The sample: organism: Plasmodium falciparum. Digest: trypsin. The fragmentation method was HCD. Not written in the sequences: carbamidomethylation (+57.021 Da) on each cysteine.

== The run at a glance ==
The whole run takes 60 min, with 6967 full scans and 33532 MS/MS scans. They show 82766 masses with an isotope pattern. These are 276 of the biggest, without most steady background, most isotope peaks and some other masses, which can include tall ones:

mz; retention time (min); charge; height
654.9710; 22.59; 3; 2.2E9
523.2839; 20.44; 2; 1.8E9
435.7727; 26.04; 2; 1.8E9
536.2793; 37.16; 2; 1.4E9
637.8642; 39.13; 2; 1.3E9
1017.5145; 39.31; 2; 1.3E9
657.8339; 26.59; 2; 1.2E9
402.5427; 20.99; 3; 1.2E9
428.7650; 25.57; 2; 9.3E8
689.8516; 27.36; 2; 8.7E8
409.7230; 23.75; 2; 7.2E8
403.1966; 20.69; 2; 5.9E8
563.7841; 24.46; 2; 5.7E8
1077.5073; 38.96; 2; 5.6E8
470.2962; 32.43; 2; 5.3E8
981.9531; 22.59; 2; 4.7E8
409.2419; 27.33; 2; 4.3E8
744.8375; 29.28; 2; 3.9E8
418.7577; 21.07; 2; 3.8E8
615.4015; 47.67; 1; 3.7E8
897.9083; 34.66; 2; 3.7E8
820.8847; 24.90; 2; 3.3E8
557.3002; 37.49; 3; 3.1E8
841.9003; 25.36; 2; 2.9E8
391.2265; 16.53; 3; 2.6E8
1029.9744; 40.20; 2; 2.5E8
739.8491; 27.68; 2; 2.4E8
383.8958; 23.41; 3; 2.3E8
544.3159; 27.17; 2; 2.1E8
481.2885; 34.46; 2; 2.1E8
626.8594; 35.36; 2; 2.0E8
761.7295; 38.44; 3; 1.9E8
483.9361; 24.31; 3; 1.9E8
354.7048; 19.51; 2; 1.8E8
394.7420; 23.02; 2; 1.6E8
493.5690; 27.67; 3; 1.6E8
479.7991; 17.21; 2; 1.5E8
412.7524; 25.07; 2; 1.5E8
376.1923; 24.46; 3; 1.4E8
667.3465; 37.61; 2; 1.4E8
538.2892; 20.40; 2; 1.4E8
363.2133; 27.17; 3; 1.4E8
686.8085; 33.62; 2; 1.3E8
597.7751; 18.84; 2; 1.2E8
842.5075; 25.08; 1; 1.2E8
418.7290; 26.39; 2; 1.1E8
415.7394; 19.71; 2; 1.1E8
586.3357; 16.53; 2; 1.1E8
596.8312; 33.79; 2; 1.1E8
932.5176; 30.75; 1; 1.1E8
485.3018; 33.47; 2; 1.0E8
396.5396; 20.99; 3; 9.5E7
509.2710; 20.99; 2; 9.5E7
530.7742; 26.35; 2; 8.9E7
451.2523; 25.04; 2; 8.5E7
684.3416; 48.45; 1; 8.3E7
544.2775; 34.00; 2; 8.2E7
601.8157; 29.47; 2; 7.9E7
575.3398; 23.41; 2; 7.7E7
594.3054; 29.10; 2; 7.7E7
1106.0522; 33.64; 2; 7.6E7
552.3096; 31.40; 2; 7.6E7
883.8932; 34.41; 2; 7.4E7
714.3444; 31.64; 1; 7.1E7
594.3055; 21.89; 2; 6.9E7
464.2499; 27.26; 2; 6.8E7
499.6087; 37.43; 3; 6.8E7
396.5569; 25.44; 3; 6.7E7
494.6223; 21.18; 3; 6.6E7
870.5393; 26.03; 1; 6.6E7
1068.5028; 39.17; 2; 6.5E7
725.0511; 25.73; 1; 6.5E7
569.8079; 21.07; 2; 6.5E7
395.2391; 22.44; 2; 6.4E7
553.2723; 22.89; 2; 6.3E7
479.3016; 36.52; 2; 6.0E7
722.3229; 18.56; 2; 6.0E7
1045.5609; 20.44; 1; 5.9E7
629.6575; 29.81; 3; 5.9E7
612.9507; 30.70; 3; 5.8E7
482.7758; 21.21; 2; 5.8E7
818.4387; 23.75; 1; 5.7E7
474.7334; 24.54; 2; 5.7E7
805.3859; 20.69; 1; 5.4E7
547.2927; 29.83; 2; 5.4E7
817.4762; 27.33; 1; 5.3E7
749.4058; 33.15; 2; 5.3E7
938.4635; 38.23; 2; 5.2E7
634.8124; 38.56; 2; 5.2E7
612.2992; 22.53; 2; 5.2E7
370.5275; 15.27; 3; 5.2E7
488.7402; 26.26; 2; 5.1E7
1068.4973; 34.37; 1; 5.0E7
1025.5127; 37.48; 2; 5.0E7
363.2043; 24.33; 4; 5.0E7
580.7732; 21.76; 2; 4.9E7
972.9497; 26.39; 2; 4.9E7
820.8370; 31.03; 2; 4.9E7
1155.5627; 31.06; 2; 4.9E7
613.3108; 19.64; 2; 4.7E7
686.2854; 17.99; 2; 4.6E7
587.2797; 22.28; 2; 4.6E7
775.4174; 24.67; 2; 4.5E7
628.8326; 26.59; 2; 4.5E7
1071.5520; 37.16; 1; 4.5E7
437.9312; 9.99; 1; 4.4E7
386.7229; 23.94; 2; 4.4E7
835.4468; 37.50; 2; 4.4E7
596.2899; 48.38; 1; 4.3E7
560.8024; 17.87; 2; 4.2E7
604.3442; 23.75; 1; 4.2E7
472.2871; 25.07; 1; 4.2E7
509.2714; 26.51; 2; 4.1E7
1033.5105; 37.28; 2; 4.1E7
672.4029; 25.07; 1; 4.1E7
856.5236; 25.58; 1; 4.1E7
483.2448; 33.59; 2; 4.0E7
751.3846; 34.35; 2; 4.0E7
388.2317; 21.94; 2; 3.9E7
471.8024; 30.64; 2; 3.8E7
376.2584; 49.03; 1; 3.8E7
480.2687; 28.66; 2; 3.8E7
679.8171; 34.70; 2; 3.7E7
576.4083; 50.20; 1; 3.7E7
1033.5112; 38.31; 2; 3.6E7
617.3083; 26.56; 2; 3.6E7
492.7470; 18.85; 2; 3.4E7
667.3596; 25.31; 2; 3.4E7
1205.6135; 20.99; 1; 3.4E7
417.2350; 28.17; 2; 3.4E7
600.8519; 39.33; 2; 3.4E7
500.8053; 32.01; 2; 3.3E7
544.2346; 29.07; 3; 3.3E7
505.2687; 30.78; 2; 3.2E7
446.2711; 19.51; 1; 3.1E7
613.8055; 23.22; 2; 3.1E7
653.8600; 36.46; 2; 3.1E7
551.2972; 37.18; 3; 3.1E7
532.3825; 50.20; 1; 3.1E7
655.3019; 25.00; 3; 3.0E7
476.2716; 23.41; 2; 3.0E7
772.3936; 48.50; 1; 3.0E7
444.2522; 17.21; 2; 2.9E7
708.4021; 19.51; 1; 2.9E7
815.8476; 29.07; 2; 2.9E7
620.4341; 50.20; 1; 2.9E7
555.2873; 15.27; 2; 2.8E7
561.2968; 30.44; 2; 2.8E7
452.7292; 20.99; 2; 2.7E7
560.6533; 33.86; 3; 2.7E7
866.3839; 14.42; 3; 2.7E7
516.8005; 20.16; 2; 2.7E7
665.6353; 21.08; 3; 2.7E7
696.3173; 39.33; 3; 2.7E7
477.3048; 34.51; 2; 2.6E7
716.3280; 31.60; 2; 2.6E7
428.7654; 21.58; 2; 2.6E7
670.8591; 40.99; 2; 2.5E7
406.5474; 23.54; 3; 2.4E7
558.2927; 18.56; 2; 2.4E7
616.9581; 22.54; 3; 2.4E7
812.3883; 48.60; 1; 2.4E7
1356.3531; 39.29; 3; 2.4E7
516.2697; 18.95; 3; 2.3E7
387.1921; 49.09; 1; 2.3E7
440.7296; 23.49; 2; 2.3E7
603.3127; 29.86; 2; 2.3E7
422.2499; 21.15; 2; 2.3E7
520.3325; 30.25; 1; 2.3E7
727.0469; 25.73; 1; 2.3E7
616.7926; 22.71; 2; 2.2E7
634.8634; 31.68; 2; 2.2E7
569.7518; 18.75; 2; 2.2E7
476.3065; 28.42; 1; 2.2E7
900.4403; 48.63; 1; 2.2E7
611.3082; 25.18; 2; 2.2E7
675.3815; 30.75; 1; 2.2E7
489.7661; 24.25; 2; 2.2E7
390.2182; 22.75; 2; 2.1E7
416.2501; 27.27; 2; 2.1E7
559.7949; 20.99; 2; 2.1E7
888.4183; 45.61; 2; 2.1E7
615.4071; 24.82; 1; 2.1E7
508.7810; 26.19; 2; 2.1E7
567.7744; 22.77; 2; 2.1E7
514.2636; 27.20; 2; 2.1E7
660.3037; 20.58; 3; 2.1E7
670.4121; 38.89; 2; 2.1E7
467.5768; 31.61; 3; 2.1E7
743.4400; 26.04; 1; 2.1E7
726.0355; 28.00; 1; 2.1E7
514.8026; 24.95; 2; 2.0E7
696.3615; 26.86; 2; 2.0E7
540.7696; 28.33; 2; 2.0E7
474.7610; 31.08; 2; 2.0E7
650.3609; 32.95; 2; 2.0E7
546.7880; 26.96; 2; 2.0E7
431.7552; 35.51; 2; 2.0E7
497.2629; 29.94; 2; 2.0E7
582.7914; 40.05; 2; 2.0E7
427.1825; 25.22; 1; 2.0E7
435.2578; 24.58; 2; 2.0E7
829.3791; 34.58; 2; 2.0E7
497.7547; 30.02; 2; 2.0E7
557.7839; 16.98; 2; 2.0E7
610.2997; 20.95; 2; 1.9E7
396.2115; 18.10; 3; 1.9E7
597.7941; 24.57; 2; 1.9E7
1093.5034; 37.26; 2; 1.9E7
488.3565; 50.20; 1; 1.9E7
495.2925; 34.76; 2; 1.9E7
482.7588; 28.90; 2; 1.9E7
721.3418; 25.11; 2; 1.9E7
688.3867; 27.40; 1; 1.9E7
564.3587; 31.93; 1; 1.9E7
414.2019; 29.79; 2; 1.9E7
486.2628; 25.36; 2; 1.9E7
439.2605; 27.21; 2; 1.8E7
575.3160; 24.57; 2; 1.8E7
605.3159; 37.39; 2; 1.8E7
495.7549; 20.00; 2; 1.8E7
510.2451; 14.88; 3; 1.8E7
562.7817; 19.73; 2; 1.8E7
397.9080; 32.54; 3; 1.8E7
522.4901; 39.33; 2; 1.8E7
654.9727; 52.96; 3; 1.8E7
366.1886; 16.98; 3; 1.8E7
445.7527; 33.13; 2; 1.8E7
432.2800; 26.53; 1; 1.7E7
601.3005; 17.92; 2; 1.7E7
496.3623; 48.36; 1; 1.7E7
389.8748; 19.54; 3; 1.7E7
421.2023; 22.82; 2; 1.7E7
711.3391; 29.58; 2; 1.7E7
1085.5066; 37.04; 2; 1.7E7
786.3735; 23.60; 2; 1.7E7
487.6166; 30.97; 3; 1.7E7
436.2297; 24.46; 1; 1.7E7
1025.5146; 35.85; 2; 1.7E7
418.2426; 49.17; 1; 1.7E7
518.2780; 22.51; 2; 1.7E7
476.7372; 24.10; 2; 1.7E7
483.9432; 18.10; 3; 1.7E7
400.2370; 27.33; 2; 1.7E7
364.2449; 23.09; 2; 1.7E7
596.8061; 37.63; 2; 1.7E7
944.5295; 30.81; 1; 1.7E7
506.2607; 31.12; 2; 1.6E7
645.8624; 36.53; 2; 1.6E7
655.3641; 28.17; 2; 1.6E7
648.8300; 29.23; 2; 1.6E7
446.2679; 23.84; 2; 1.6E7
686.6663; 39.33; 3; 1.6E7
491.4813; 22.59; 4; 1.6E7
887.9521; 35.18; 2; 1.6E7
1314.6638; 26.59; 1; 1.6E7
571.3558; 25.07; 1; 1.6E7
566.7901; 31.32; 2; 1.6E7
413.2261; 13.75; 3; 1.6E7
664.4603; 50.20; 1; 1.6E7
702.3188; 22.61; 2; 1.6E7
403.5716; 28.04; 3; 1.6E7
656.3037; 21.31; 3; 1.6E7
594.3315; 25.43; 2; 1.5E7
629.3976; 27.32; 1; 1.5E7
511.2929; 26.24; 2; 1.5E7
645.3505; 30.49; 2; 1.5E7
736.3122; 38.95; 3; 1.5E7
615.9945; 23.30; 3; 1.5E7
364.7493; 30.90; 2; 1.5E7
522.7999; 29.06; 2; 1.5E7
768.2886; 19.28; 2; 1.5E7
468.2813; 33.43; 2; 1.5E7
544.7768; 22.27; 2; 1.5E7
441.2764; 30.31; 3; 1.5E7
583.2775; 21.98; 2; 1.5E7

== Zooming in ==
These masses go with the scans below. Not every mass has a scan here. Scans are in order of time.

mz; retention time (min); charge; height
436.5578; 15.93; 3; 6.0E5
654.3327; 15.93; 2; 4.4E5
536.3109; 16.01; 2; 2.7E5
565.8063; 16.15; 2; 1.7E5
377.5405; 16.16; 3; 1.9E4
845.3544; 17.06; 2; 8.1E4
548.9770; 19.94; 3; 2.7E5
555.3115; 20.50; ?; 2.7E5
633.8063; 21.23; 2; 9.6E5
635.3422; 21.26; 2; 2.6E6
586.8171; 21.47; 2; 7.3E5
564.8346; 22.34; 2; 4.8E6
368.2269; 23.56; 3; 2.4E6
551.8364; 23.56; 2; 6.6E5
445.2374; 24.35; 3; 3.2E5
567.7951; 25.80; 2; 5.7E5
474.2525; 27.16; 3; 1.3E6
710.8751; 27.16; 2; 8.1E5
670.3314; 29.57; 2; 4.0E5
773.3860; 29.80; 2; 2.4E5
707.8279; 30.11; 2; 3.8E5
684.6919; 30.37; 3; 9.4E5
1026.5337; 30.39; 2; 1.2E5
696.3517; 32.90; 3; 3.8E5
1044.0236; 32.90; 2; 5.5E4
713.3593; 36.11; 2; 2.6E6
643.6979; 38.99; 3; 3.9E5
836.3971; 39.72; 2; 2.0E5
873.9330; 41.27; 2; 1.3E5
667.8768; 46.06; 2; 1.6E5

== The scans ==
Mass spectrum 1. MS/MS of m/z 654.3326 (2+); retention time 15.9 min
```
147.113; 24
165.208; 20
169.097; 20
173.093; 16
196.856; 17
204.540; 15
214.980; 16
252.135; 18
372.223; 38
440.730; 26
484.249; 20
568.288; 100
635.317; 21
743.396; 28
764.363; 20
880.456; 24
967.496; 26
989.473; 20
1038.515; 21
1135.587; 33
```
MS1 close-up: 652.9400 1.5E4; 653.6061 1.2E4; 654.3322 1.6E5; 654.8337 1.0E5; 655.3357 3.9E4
Peak identities: y1 at 147.113; int PA at 169.097; b2 at 173.093; b3-H2O at 252.135; y3 at 372.223; y7++ at 440.730; y8++ at 484.249; y10++ at 568.288; int PASHIE at 635.317; y6 at 743.396; y7 at 880.456; y8 at 967.496; y9 at 1038.515; y10 at 1135.587
Best hit: ATPASHIEEPQK
Confidence: secure, 99%

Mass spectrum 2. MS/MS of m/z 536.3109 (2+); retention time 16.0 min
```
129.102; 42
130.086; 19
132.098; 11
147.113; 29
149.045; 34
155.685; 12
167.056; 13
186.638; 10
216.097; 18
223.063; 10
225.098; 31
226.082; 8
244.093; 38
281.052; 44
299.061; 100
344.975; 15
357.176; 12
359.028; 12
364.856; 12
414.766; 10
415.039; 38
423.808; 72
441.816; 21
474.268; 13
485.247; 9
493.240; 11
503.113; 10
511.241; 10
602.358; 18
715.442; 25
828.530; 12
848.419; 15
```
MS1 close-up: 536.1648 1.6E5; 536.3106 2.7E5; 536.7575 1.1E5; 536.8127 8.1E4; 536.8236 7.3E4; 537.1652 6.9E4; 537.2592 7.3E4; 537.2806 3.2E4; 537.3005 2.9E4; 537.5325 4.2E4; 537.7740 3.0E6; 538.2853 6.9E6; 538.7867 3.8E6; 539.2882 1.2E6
Peak identities: y1-H2O at 129.102; y1-NH3 at 130.086; y1 at 147.113; a2 at 216.097; b2-H2O at 226.082; b2 at 244.093; b3 at 357.176; y7++ at 414.766; y4 at 474.268; y5 at 602.358; y6 at 715.442; y7 at 828.530
Best hit: NEIIKNNVK
Confidence: secure, 99%

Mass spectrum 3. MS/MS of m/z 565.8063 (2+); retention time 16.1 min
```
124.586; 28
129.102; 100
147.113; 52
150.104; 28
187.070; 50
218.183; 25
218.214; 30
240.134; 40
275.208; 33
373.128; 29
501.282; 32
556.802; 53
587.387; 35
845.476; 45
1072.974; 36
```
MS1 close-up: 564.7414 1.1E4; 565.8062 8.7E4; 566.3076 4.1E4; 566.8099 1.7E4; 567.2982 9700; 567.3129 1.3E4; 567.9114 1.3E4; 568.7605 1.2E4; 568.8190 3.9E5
Peak identities: y1-H2O at 129.102; y1 at 147.113; b2 at 187.070; y2 at 275.208; y9++ at 501.282; prec-H2O++ at 556.802; y5 at 587.387; y7 at 845.476
Best hit: EGVEENVVKK
Confidence: secure, 99%

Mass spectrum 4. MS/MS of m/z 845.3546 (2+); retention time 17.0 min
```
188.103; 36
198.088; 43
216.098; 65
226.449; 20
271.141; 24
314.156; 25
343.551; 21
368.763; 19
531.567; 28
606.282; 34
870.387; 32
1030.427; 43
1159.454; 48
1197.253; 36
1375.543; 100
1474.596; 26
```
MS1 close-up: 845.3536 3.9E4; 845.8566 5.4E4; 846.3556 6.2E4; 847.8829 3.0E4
Peak identities: a2 at 188.103; b2-H2O at 198.088; b2 at 216.098; y5 at 606.282; y7 at 870.387; y8 at 1030.427; y9 at 1159.454; y11 at 1375.543; y12 at 1474.596
Best hit: NTVSEECTYSTNER
Confidence: probable, 90%

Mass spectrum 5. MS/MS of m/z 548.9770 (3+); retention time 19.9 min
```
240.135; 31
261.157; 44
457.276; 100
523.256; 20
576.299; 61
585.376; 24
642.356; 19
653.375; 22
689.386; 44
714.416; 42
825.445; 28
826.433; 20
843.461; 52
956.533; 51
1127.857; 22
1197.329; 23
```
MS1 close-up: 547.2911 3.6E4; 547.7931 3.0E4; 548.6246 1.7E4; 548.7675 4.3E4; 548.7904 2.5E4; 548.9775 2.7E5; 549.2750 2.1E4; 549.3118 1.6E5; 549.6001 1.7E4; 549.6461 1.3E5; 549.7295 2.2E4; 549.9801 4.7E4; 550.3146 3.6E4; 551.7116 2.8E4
Peak identities: y2 at 261.157; y4 at 457.276; b6 at 576.299; y5 at 585.376; b7 at 689.386; y6 at 714.416; y7-H2O at 825.445; y7-NH3 at 826.433; y7 at 843.461; y8 at 956.533
Best hit: KATTSSILEEKPVNK
Confidence: secure, 99%

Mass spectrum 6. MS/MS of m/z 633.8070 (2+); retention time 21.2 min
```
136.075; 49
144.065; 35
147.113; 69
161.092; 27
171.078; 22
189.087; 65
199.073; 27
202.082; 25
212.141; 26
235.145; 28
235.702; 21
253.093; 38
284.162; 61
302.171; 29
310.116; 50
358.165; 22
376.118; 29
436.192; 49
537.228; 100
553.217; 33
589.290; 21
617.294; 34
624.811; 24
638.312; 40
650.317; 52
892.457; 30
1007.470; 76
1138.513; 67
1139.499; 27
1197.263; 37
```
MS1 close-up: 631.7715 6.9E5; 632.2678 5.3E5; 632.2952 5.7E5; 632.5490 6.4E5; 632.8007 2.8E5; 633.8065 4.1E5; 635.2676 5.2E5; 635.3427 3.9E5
Peak identities: y1 at 147.113; int MDE at 376.118; y3 at 436.192; y4 at 537.228; b5 at 617.294; prec-H2O++ at 624.811; y5 at 650.317; y7 at 892.457; y8 at 1007.470; y9 at 1138.513
Best hit: KMDEIITCEK
Confidence: secure, 99%

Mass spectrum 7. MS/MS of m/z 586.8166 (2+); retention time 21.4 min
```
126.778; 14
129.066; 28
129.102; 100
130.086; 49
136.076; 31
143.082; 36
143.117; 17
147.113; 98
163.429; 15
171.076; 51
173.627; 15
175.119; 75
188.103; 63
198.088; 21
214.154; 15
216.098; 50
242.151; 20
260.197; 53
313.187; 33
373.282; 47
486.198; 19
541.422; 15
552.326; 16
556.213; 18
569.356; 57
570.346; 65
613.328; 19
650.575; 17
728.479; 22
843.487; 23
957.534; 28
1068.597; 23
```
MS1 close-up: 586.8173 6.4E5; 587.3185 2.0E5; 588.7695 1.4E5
Peak identities: y1-H2O at 129.102; y1-NH3 at 130.086; y1 at 147.113; a2 at 188.103; b2-H2O at 198.088; b2 at 216.098; y2 at 260.197; y3 at 373.282; int NDQQ at 486.198; y7 at 843.487; y8 at 957.534
Best hit: NTNDQQVILK
Confidence: secure, 99%

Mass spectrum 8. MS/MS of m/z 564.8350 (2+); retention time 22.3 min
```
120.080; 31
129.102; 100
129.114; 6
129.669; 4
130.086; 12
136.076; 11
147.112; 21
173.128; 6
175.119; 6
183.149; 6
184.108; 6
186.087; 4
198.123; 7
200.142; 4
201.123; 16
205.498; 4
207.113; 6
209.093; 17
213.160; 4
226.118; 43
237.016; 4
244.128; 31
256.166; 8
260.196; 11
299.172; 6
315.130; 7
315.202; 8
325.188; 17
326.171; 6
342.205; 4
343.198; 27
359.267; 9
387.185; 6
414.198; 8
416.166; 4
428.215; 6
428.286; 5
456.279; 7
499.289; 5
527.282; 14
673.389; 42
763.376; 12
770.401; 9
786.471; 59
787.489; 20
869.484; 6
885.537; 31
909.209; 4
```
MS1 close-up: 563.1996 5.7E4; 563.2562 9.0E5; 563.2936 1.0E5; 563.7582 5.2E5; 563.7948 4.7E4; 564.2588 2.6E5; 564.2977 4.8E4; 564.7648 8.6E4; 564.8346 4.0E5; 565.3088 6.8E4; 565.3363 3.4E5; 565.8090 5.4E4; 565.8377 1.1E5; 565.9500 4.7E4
Peak identities: y1-H2O at 129.102; y1-NH3 at 130.086; y1 at 147.112; int GQ at 186.087; int VI at 213.160; b2-H2O at 226.118; b2 at 244.128; y2 at 260.196; int IGQ at 299.172; int GQE at 315.130; a3 at 315.202; b3-H2O at 325.188; b3-NH3 at 326.171; b3 at 343.198; y3 at 359.267; int GQEV at 414.198; int IGQE at 428.215; a4 at 428.286; b4 at 456.279; y6 at 673.389; b7 at 770.401; y7 at 786.471; y8 at 885.537
Best hit: DKVIGQEVIK
Confidence: secure, 99%

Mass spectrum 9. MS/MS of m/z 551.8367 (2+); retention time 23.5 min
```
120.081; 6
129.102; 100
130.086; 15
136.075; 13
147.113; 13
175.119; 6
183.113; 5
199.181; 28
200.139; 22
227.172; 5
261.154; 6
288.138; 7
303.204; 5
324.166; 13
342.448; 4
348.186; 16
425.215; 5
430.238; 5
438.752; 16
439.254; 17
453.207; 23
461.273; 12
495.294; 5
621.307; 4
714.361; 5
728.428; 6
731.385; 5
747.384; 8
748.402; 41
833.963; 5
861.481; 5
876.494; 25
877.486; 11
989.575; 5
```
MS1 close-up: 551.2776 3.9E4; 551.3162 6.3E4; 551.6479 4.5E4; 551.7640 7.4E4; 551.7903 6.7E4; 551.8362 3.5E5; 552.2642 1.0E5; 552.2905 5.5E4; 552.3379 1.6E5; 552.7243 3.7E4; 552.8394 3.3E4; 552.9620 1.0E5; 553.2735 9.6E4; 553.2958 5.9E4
Peak identities: y1-H2O at 129.102; y1-NH3 at 130.086; y1 at 147.113; a2 at 199.181; b2 at 227.172; y2 at 261.154; int GMV at 288.138; y3 at 348.186; y8-NH3++ at 430.238; y8++ at 438.752; y8++ M+1 at 439.254; y4 at 461.273; y9++ at 495.294; y7-NH3 at 731.385; y7 at 748.402; y8 at 876.494; y9 at 989.575
Best hit: ILKGMVISNK
Confidence: secure, 99%

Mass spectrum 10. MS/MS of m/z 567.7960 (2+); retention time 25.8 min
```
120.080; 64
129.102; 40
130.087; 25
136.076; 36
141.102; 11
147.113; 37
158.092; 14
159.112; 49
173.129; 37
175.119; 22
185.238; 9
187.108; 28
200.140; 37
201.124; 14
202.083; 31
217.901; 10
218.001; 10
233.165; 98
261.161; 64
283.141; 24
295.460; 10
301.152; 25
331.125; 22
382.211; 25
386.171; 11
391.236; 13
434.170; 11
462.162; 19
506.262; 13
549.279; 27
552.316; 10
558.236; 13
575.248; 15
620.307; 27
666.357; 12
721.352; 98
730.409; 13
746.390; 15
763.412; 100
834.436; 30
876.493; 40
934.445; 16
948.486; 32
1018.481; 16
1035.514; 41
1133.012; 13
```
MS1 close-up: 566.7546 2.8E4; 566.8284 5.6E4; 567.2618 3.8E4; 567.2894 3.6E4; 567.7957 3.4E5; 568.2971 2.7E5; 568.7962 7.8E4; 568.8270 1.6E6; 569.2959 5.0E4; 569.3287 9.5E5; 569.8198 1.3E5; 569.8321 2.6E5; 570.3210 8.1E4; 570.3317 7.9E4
Peak identities: y1-H2O at 129.102; y1-NH3 at 130.087; y1 at 147.113; a2 at 159.112; b2 at 187.108; b3-H2O at 283.141; b3 at 301.152; int TND at 331.125; y3 at 391.236; int TNDM at 462.162; y4 at 506.262; y5 at 620.307; y6 at 721.352; y7 at 834.436; y8 at 948.486; y9-NH3 at 1018.481; y9 at 1035.514
Best hit: VSNITNDMIK
Confidence: secure, 99%

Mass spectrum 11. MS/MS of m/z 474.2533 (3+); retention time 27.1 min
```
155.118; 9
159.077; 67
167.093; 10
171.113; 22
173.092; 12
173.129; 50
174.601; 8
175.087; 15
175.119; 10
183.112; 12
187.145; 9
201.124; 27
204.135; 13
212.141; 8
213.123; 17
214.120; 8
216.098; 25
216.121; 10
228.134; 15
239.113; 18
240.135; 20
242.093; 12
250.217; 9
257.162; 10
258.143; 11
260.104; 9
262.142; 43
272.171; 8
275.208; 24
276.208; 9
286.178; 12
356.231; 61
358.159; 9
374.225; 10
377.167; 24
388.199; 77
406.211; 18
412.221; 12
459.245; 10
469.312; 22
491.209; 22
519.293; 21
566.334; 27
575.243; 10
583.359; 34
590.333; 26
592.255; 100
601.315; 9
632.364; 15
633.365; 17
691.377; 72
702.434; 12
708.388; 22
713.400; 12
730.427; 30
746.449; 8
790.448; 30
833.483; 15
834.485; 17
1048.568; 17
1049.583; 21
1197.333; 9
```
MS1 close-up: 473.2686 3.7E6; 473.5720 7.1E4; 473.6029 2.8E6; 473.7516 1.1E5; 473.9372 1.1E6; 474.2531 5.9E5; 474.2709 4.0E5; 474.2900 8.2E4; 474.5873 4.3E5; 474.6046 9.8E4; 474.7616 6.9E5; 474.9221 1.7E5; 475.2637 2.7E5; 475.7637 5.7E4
Peak identities: int GVA at 228.134; y2 at 262.142; b4 at 356.231; y3 at 377.167; b5 at 469.312; y4 at 491.209; b6-NH3 at 566.334; b6 at 583.359; y5 at 592.255; a7 at 702.434; b7-NH3 at 713.400; b7 at 730.427
Best hit: KGVAINFVTNDDK
Confidence: secure, 98%

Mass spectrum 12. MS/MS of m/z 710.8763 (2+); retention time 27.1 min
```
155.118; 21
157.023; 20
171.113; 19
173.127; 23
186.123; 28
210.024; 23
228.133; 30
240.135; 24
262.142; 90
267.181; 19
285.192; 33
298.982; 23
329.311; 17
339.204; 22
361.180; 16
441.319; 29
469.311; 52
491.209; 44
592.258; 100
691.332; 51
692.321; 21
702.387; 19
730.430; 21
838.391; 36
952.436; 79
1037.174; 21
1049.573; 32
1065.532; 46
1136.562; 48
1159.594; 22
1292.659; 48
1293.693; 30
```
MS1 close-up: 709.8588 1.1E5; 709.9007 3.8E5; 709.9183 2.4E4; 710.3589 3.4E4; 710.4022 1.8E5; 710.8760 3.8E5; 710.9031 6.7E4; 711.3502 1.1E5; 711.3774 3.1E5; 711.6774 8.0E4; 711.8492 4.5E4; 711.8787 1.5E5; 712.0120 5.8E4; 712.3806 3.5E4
The same neutral mass as scan 11, at another charge and at about the same time. Shared peaks include that scan's b5, b7, y2, y4 and y5.
Peak identities: int VA at 171.113; b2 at 186.123; int IN at 228.133; y2 at 262.142; b3-H2O at 267.181; b3 at 285.192; b4-NH3 at 339.204; a5 at 441.319; b5 at 469.311; y4 at 491.209; y5 at 592.258; y6 at 691.332; b7 at 730.430; y7 at 838.391; y8 at 952.436; y9 at 1065.532; y10 at 1136.562; b11 at 1159.594; y12 at 1292.659
Best hit: KGVAINFVTNDDK
Confidence: secure, 99%

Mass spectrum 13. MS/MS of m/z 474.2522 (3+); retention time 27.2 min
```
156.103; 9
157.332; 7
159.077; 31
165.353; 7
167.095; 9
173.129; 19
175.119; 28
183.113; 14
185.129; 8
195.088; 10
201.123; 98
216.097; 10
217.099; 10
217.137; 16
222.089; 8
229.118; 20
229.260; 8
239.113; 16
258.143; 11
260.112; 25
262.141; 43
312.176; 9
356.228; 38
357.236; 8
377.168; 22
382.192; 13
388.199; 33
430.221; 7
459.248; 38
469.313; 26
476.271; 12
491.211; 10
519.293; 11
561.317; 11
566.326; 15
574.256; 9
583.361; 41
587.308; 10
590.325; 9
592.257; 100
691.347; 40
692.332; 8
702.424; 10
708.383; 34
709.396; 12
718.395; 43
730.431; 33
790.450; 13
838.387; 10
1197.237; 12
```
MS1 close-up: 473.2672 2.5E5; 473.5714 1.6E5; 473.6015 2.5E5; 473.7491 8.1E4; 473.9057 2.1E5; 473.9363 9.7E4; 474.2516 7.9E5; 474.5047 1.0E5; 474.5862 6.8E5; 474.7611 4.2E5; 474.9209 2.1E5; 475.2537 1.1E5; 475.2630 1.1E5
The same neutral mass as scan 12, in a different charge state and at about the same time. The peaks in common include scan 12's b5, b7, y2, y4, y5 and y7.
Peak identities: y2 at 262.141; b4 at 356.228; y3 at 377.168; b5 at 469.313; y4 at 491.211; b6-NH3 at 566.326; y5-H2O at 574.256; b6 at 583.361; y5 at 592.257; b7 at 730.431; y7 at 838.387
Best hit: KGVAINFVTNDDK
Confidence: secure, 99%

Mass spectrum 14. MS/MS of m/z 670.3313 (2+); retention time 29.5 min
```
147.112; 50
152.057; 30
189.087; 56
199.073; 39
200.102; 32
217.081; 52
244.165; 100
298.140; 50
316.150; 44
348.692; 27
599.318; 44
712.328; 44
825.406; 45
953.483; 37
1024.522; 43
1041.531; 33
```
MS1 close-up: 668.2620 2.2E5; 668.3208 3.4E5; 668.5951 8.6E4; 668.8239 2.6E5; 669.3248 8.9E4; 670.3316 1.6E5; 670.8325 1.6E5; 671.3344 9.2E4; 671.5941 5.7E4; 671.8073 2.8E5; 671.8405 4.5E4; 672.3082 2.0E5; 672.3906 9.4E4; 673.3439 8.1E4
Peak identities: y1 at 147.112; a2 at 189.087; b2-H2O at 199.073; int AQ at 200.102; b2 at 217.081; y2 at 244.165; b3-H2O at 298.140; b3 at 316.150; y6 at 712.328; y7 at 825.406; y8 at 953.483; y9 at 1024.522
Best hit: DTVAQISYSMPK
Confidence: secure, 99%

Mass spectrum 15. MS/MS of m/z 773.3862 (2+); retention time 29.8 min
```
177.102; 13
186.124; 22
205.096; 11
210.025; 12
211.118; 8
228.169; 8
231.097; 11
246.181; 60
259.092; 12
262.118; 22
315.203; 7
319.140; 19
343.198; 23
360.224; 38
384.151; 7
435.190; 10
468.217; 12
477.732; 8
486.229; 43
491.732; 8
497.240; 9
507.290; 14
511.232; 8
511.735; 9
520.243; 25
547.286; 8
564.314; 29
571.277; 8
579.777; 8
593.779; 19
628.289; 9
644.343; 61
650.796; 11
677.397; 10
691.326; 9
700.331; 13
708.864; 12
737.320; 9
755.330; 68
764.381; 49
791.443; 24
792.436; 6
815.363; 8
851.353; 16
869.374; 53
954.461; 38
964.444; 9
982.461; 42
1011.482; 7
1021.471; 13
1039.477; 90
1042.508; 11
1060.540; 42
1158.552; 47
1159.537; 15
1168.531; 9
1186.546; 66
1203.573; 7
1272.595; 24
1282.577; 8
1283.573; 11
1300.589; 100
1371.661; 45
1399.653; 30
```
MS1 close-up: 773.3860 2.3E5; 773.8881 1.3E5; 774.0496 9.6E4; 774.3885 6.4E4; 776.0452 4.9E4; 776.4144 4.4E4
Peak identities: int GF-CO at 177.102; int GF at 205.096; y2-H2O at 228.169; a2 at 231.097; y2 at 246.181; b2 at 259.092; int FN at 262.118; int GFN at 319.140; y3-NH3 at 343.198; y3 at 360.224; int PGDN at 384.151; b8++ at 435.190; b4-H2O at 468.217; b4 at 486.229; b9++ at 491.732; y4 at 507.290; b10-H2O++ at 511.232; b10-NH3++ at 511.735; b10++ at 520.243; y5-NH3 at 547.286; y5 at 564.314; b11++ at 593.779; y12++ at 644.343; b12++ at 650.796; y6 at 677.397; b13-H2O++ at 691.326; b13++ at 700.331; y13++ at 708.864; b7-H2O at 737.320; b7 at 755.330; prec-H2O++ at 764.381; y7 at 791.443; b8 at 869.374; a9 at 954.461; b9-H2O at 964.444; b9 at 982.461; a10 at 1011.482; b10-H2O at 1021.471; b10 at 1039.477; y10 at 1060.540; a11 at 1158.552; b11-H2O at 1168.531; b11 at 1186.546; a12 at 1272.595; b12-H2O at 1282.577; b12-NH3 at 1283.573; b12 at 1300.589; a13 at 1371.661; b13 at 1399.653
Best hit: EEARPGDNIGFNVK
Confidence: secure, 99%

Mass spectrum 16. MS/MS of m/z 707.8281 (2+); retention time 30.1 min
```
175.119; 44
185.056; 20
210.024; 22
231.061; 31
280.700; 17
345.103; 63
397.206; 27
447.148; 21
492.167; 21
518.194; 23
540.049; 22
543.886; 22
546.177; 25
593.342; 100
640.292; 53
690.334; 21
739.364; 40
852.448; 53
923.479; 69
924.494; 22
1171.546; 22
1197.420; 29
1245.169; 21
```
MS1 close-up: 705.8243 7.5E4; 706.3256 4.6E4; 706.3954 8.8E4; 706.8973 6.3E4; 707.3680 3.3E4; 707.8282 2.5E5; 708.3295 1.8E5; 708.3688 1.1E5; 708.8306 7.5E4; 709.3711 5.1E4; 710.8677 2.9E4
Peak identities: b2 at 231.061; b3 at 345.103; y3 at 397.206; b4 at 492.167; b5-NH3 at 546.177; y5 at 640.292; y6 at 739.364; y7 at 852.448; y8 at 923.479
Best hit: DDNFALVNESYK
Confidence: secure, 99%

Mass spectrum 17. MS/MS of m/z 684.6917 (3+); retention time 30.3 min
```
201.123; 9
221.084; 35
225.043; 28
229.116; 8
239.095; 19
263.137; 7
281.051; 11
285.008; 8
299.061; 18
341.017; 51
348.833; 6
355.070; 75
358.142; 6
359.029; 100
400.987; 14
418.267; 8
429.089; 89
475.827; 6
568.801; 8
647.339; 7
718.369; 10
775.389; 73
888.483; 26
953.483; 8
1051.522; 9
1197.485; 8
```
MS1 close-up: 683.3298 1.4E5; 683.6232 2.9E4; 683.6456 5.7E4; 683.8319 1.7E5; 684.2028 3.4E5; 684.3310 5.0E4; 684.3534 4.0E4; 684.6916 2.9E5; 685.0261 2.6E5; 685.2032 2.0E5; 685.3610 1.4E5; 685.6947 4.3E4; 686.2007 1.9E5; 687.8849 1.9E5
Peak identities: y4-NH3++ at 201.123; b2 at 263.137; y4 at 418.267; y6 at 647.339; y7 at 718.369; y8 at 775.389; y9 at 888.483; b19++ at 953.483; b10 at 1051.522
Best hit: VYKNGSSVDTLLGANDSALK
Confidence: probable, 90%

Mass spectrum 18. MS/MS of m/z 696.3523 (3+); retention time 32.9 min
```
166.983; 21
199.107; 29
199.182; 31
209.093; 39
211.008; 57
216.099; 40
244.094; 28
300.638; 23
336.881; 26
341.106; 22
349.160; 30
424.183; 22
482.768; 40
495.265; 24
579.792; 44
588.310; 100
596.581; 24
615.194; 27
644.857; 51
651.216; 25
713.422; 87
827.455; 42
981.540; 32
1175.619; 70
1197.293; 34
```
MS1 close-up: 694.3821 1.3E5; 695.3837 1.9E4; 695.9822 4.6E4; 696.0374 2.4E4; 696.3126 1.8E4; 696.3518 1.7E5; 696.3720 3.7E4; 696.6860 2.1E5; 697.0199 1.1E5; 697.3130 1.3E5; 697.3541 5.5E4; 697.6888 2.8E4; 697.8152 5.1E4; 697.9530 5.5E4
Peak identities: a2 at 199.107; b2-H2O at 209.093; int TN at 216.099; int NE at 244.094; int PNH at 349.160; b4-H2O at 424.183; y8++ at 482.768; y10-NH3++ at 579.792; y10++ at 588.310; y11++ at 644.857; y6 at 713.422; y7 at 827.455; y10 at 1175.619
Best hit: EPTNEDILPNHNPLENIK
Confidence: probable, 90%

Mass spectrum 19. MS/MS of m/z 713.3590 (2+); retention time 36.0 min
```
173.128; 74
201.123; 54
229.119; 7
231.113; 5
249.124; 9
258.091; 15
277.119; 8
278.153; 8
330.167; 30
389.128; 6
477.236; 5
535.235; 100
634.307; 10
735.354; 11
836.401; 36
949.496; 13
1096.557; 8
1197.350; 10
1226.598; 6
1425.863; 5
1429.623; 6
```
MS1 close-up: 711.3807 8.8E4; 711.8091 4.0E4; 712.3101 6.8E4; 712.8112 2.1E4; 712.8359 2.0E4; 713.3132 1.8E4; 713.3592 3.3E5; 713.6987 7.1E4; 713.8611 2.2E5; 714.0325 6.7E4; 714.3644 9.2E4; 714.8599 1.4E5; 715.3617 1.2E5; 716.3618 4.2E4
Peak identities: a2 at 173.128; b2 at 201.123; int VE at 229.119; int EF-CO at 249.124; int PC at 258.091; int EF at 277.119; y2 at 278.153; b3 at 330.167; b4 at 477.236; y4 at 535.235; y5 at 634.307; y6 at 735.354; y7 at 836.401; y8 at 949.496; y9 at 1096.557
Best hit: TVEFITTVPCMK
Confidence: secure, 99%

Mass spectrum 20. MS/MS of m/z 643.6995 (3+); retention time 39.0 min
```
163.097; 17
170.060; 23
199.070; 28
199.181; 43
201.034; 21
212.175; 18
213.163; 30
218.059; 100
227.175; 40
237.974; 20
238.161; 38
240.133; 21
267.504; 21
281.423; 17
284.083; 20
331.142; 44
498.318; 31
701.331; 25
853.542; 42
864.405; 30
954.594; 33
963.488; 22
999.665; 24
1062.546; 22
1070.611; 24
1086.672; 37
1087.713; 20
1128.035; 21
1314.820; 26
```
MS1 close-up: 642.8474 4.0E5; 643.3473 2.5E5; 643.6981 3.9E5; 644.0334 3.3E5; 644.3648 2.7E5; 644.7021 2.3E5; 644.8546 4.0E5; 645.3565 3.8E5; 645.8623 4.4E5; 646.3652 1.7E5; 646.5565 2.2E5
Peak identities: b2 at 218.059; b3 at 331.142; y9 at 999.665; y10 at 1086.672; y12 at 1314.820
Best hit: GCIVGQDLSALNLTLVKK
Confidence: probable, 90%

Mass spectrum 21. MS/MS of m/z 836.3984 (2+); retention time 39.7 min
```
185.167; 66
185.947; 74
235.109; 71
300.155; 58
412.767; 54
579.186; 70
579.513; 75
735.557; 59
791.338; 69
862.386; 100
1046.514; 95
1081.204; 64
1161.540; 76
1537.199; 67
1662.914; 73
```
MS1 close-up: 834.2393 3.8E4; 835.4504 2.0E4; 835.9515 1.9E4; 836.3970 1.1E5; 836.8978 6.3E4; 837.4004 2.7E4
Peak identities: b2 at 235.109; int DAL at 300.155; y8 at 862.386; y10 at 1046.514; y11 at 1161.540
Best hit: FSLYDALADASEQNK
Confidence: probable, 90%

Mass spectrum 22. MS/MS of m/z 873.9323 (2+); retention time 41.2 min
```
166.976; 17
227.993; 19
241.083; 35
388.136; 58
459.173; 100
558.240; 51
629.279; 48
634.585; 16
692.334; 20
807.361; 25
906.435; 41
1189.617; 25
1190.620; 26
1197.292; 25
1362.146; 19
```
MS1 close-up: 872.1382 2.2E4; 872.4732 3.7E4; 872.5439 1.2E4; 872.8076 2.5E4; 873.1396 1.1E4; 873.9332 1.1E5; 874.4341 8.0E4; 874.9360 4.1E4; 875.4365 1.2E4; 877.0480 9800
Peak identities: b2-H2O at 241.083; b3 at 388.136; b4 at 459.173; b5 at 558.240; b6 at 629.279; y7 at 692.334; y8 at 807.361; y9 at 906.435; y12 at 1189.617; y12 M+1 at 1190.620
Best hit: (+42.01)-SEEAVALVVDNGSGMVK
Confidence: probable, 90%

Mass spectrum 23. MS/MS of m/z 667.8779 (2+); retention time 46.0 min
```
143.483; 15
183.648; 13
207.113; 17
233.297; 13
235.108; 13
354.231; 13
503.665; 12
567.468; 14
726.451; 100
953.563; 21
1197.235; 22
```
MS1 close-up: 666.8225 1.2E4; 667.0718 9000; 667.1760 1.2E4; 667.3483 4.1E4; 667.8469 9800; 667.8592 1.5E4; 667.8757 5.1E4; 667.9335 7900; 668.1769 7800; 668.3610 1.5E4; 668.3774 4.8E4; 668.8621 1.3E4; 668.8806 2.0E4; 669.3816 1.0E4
Peak identities: a2 at 207.113; b2 at 235.108; y6 at 726.451; y8 at 953.563
Best hit: FSFNLPLLVER
Confidence: probable, 90%

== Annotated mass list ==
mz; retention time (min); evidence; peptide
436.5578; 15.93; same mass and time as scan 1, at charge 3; ATPASHIEEPQK
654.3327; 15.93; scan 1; ATPASHIEEPQK
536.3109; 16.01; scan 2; NEIIKNNVK
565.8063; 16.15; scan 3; EGVEENVVKK
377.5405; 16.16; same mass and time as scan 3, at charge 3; EGVEENVVKK
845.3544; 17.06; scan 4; NTVSEECTYSTNER
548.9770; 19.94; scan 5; KATTSSILEEKPVNK
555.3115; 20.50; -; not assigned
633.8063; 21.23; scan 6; KMDEIITCEK
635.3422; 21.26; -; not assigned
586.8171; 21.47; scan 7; NTNDQQVILK
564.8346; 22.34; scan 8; DKVIGQEVIK
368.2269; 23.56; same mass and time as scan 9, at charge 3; ILKGMVISNK
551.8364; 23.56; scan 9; ILKGMVISNK
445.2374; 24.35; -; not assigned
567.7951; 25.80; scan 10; VSNITNDMIK
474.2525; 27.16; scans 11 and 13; KGVAINFVTNDDK
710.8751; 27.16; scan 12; KGVAINFVTNDDK
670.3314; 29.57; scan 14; DTVAQISYSMPK
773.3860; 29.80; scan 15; EEARPGDNIGFNVK
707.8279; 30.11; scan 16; DDNFALVNESYK
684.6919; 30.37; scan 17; VYKNGSSVDTLLGANDSALK
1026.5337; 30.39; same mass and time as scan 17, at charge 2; VYKNGSSVDTLLGANDSALK
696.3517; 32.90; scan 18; EPTNEDILPNHNPLENIK
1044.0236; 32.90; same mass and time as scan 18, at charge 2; EPTNEDILPNHNPLENIK
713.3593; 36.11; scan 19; TVEFITTVPCMK
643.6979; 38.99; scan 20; GCIVGQDLSALNLTLVKK
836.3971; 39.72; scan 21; FSLYDALADASEQNK
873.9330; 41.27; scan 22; (+42.01)-SEEAVALVVDNGSGMVK
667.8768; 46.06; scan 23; FSFNLPLLVER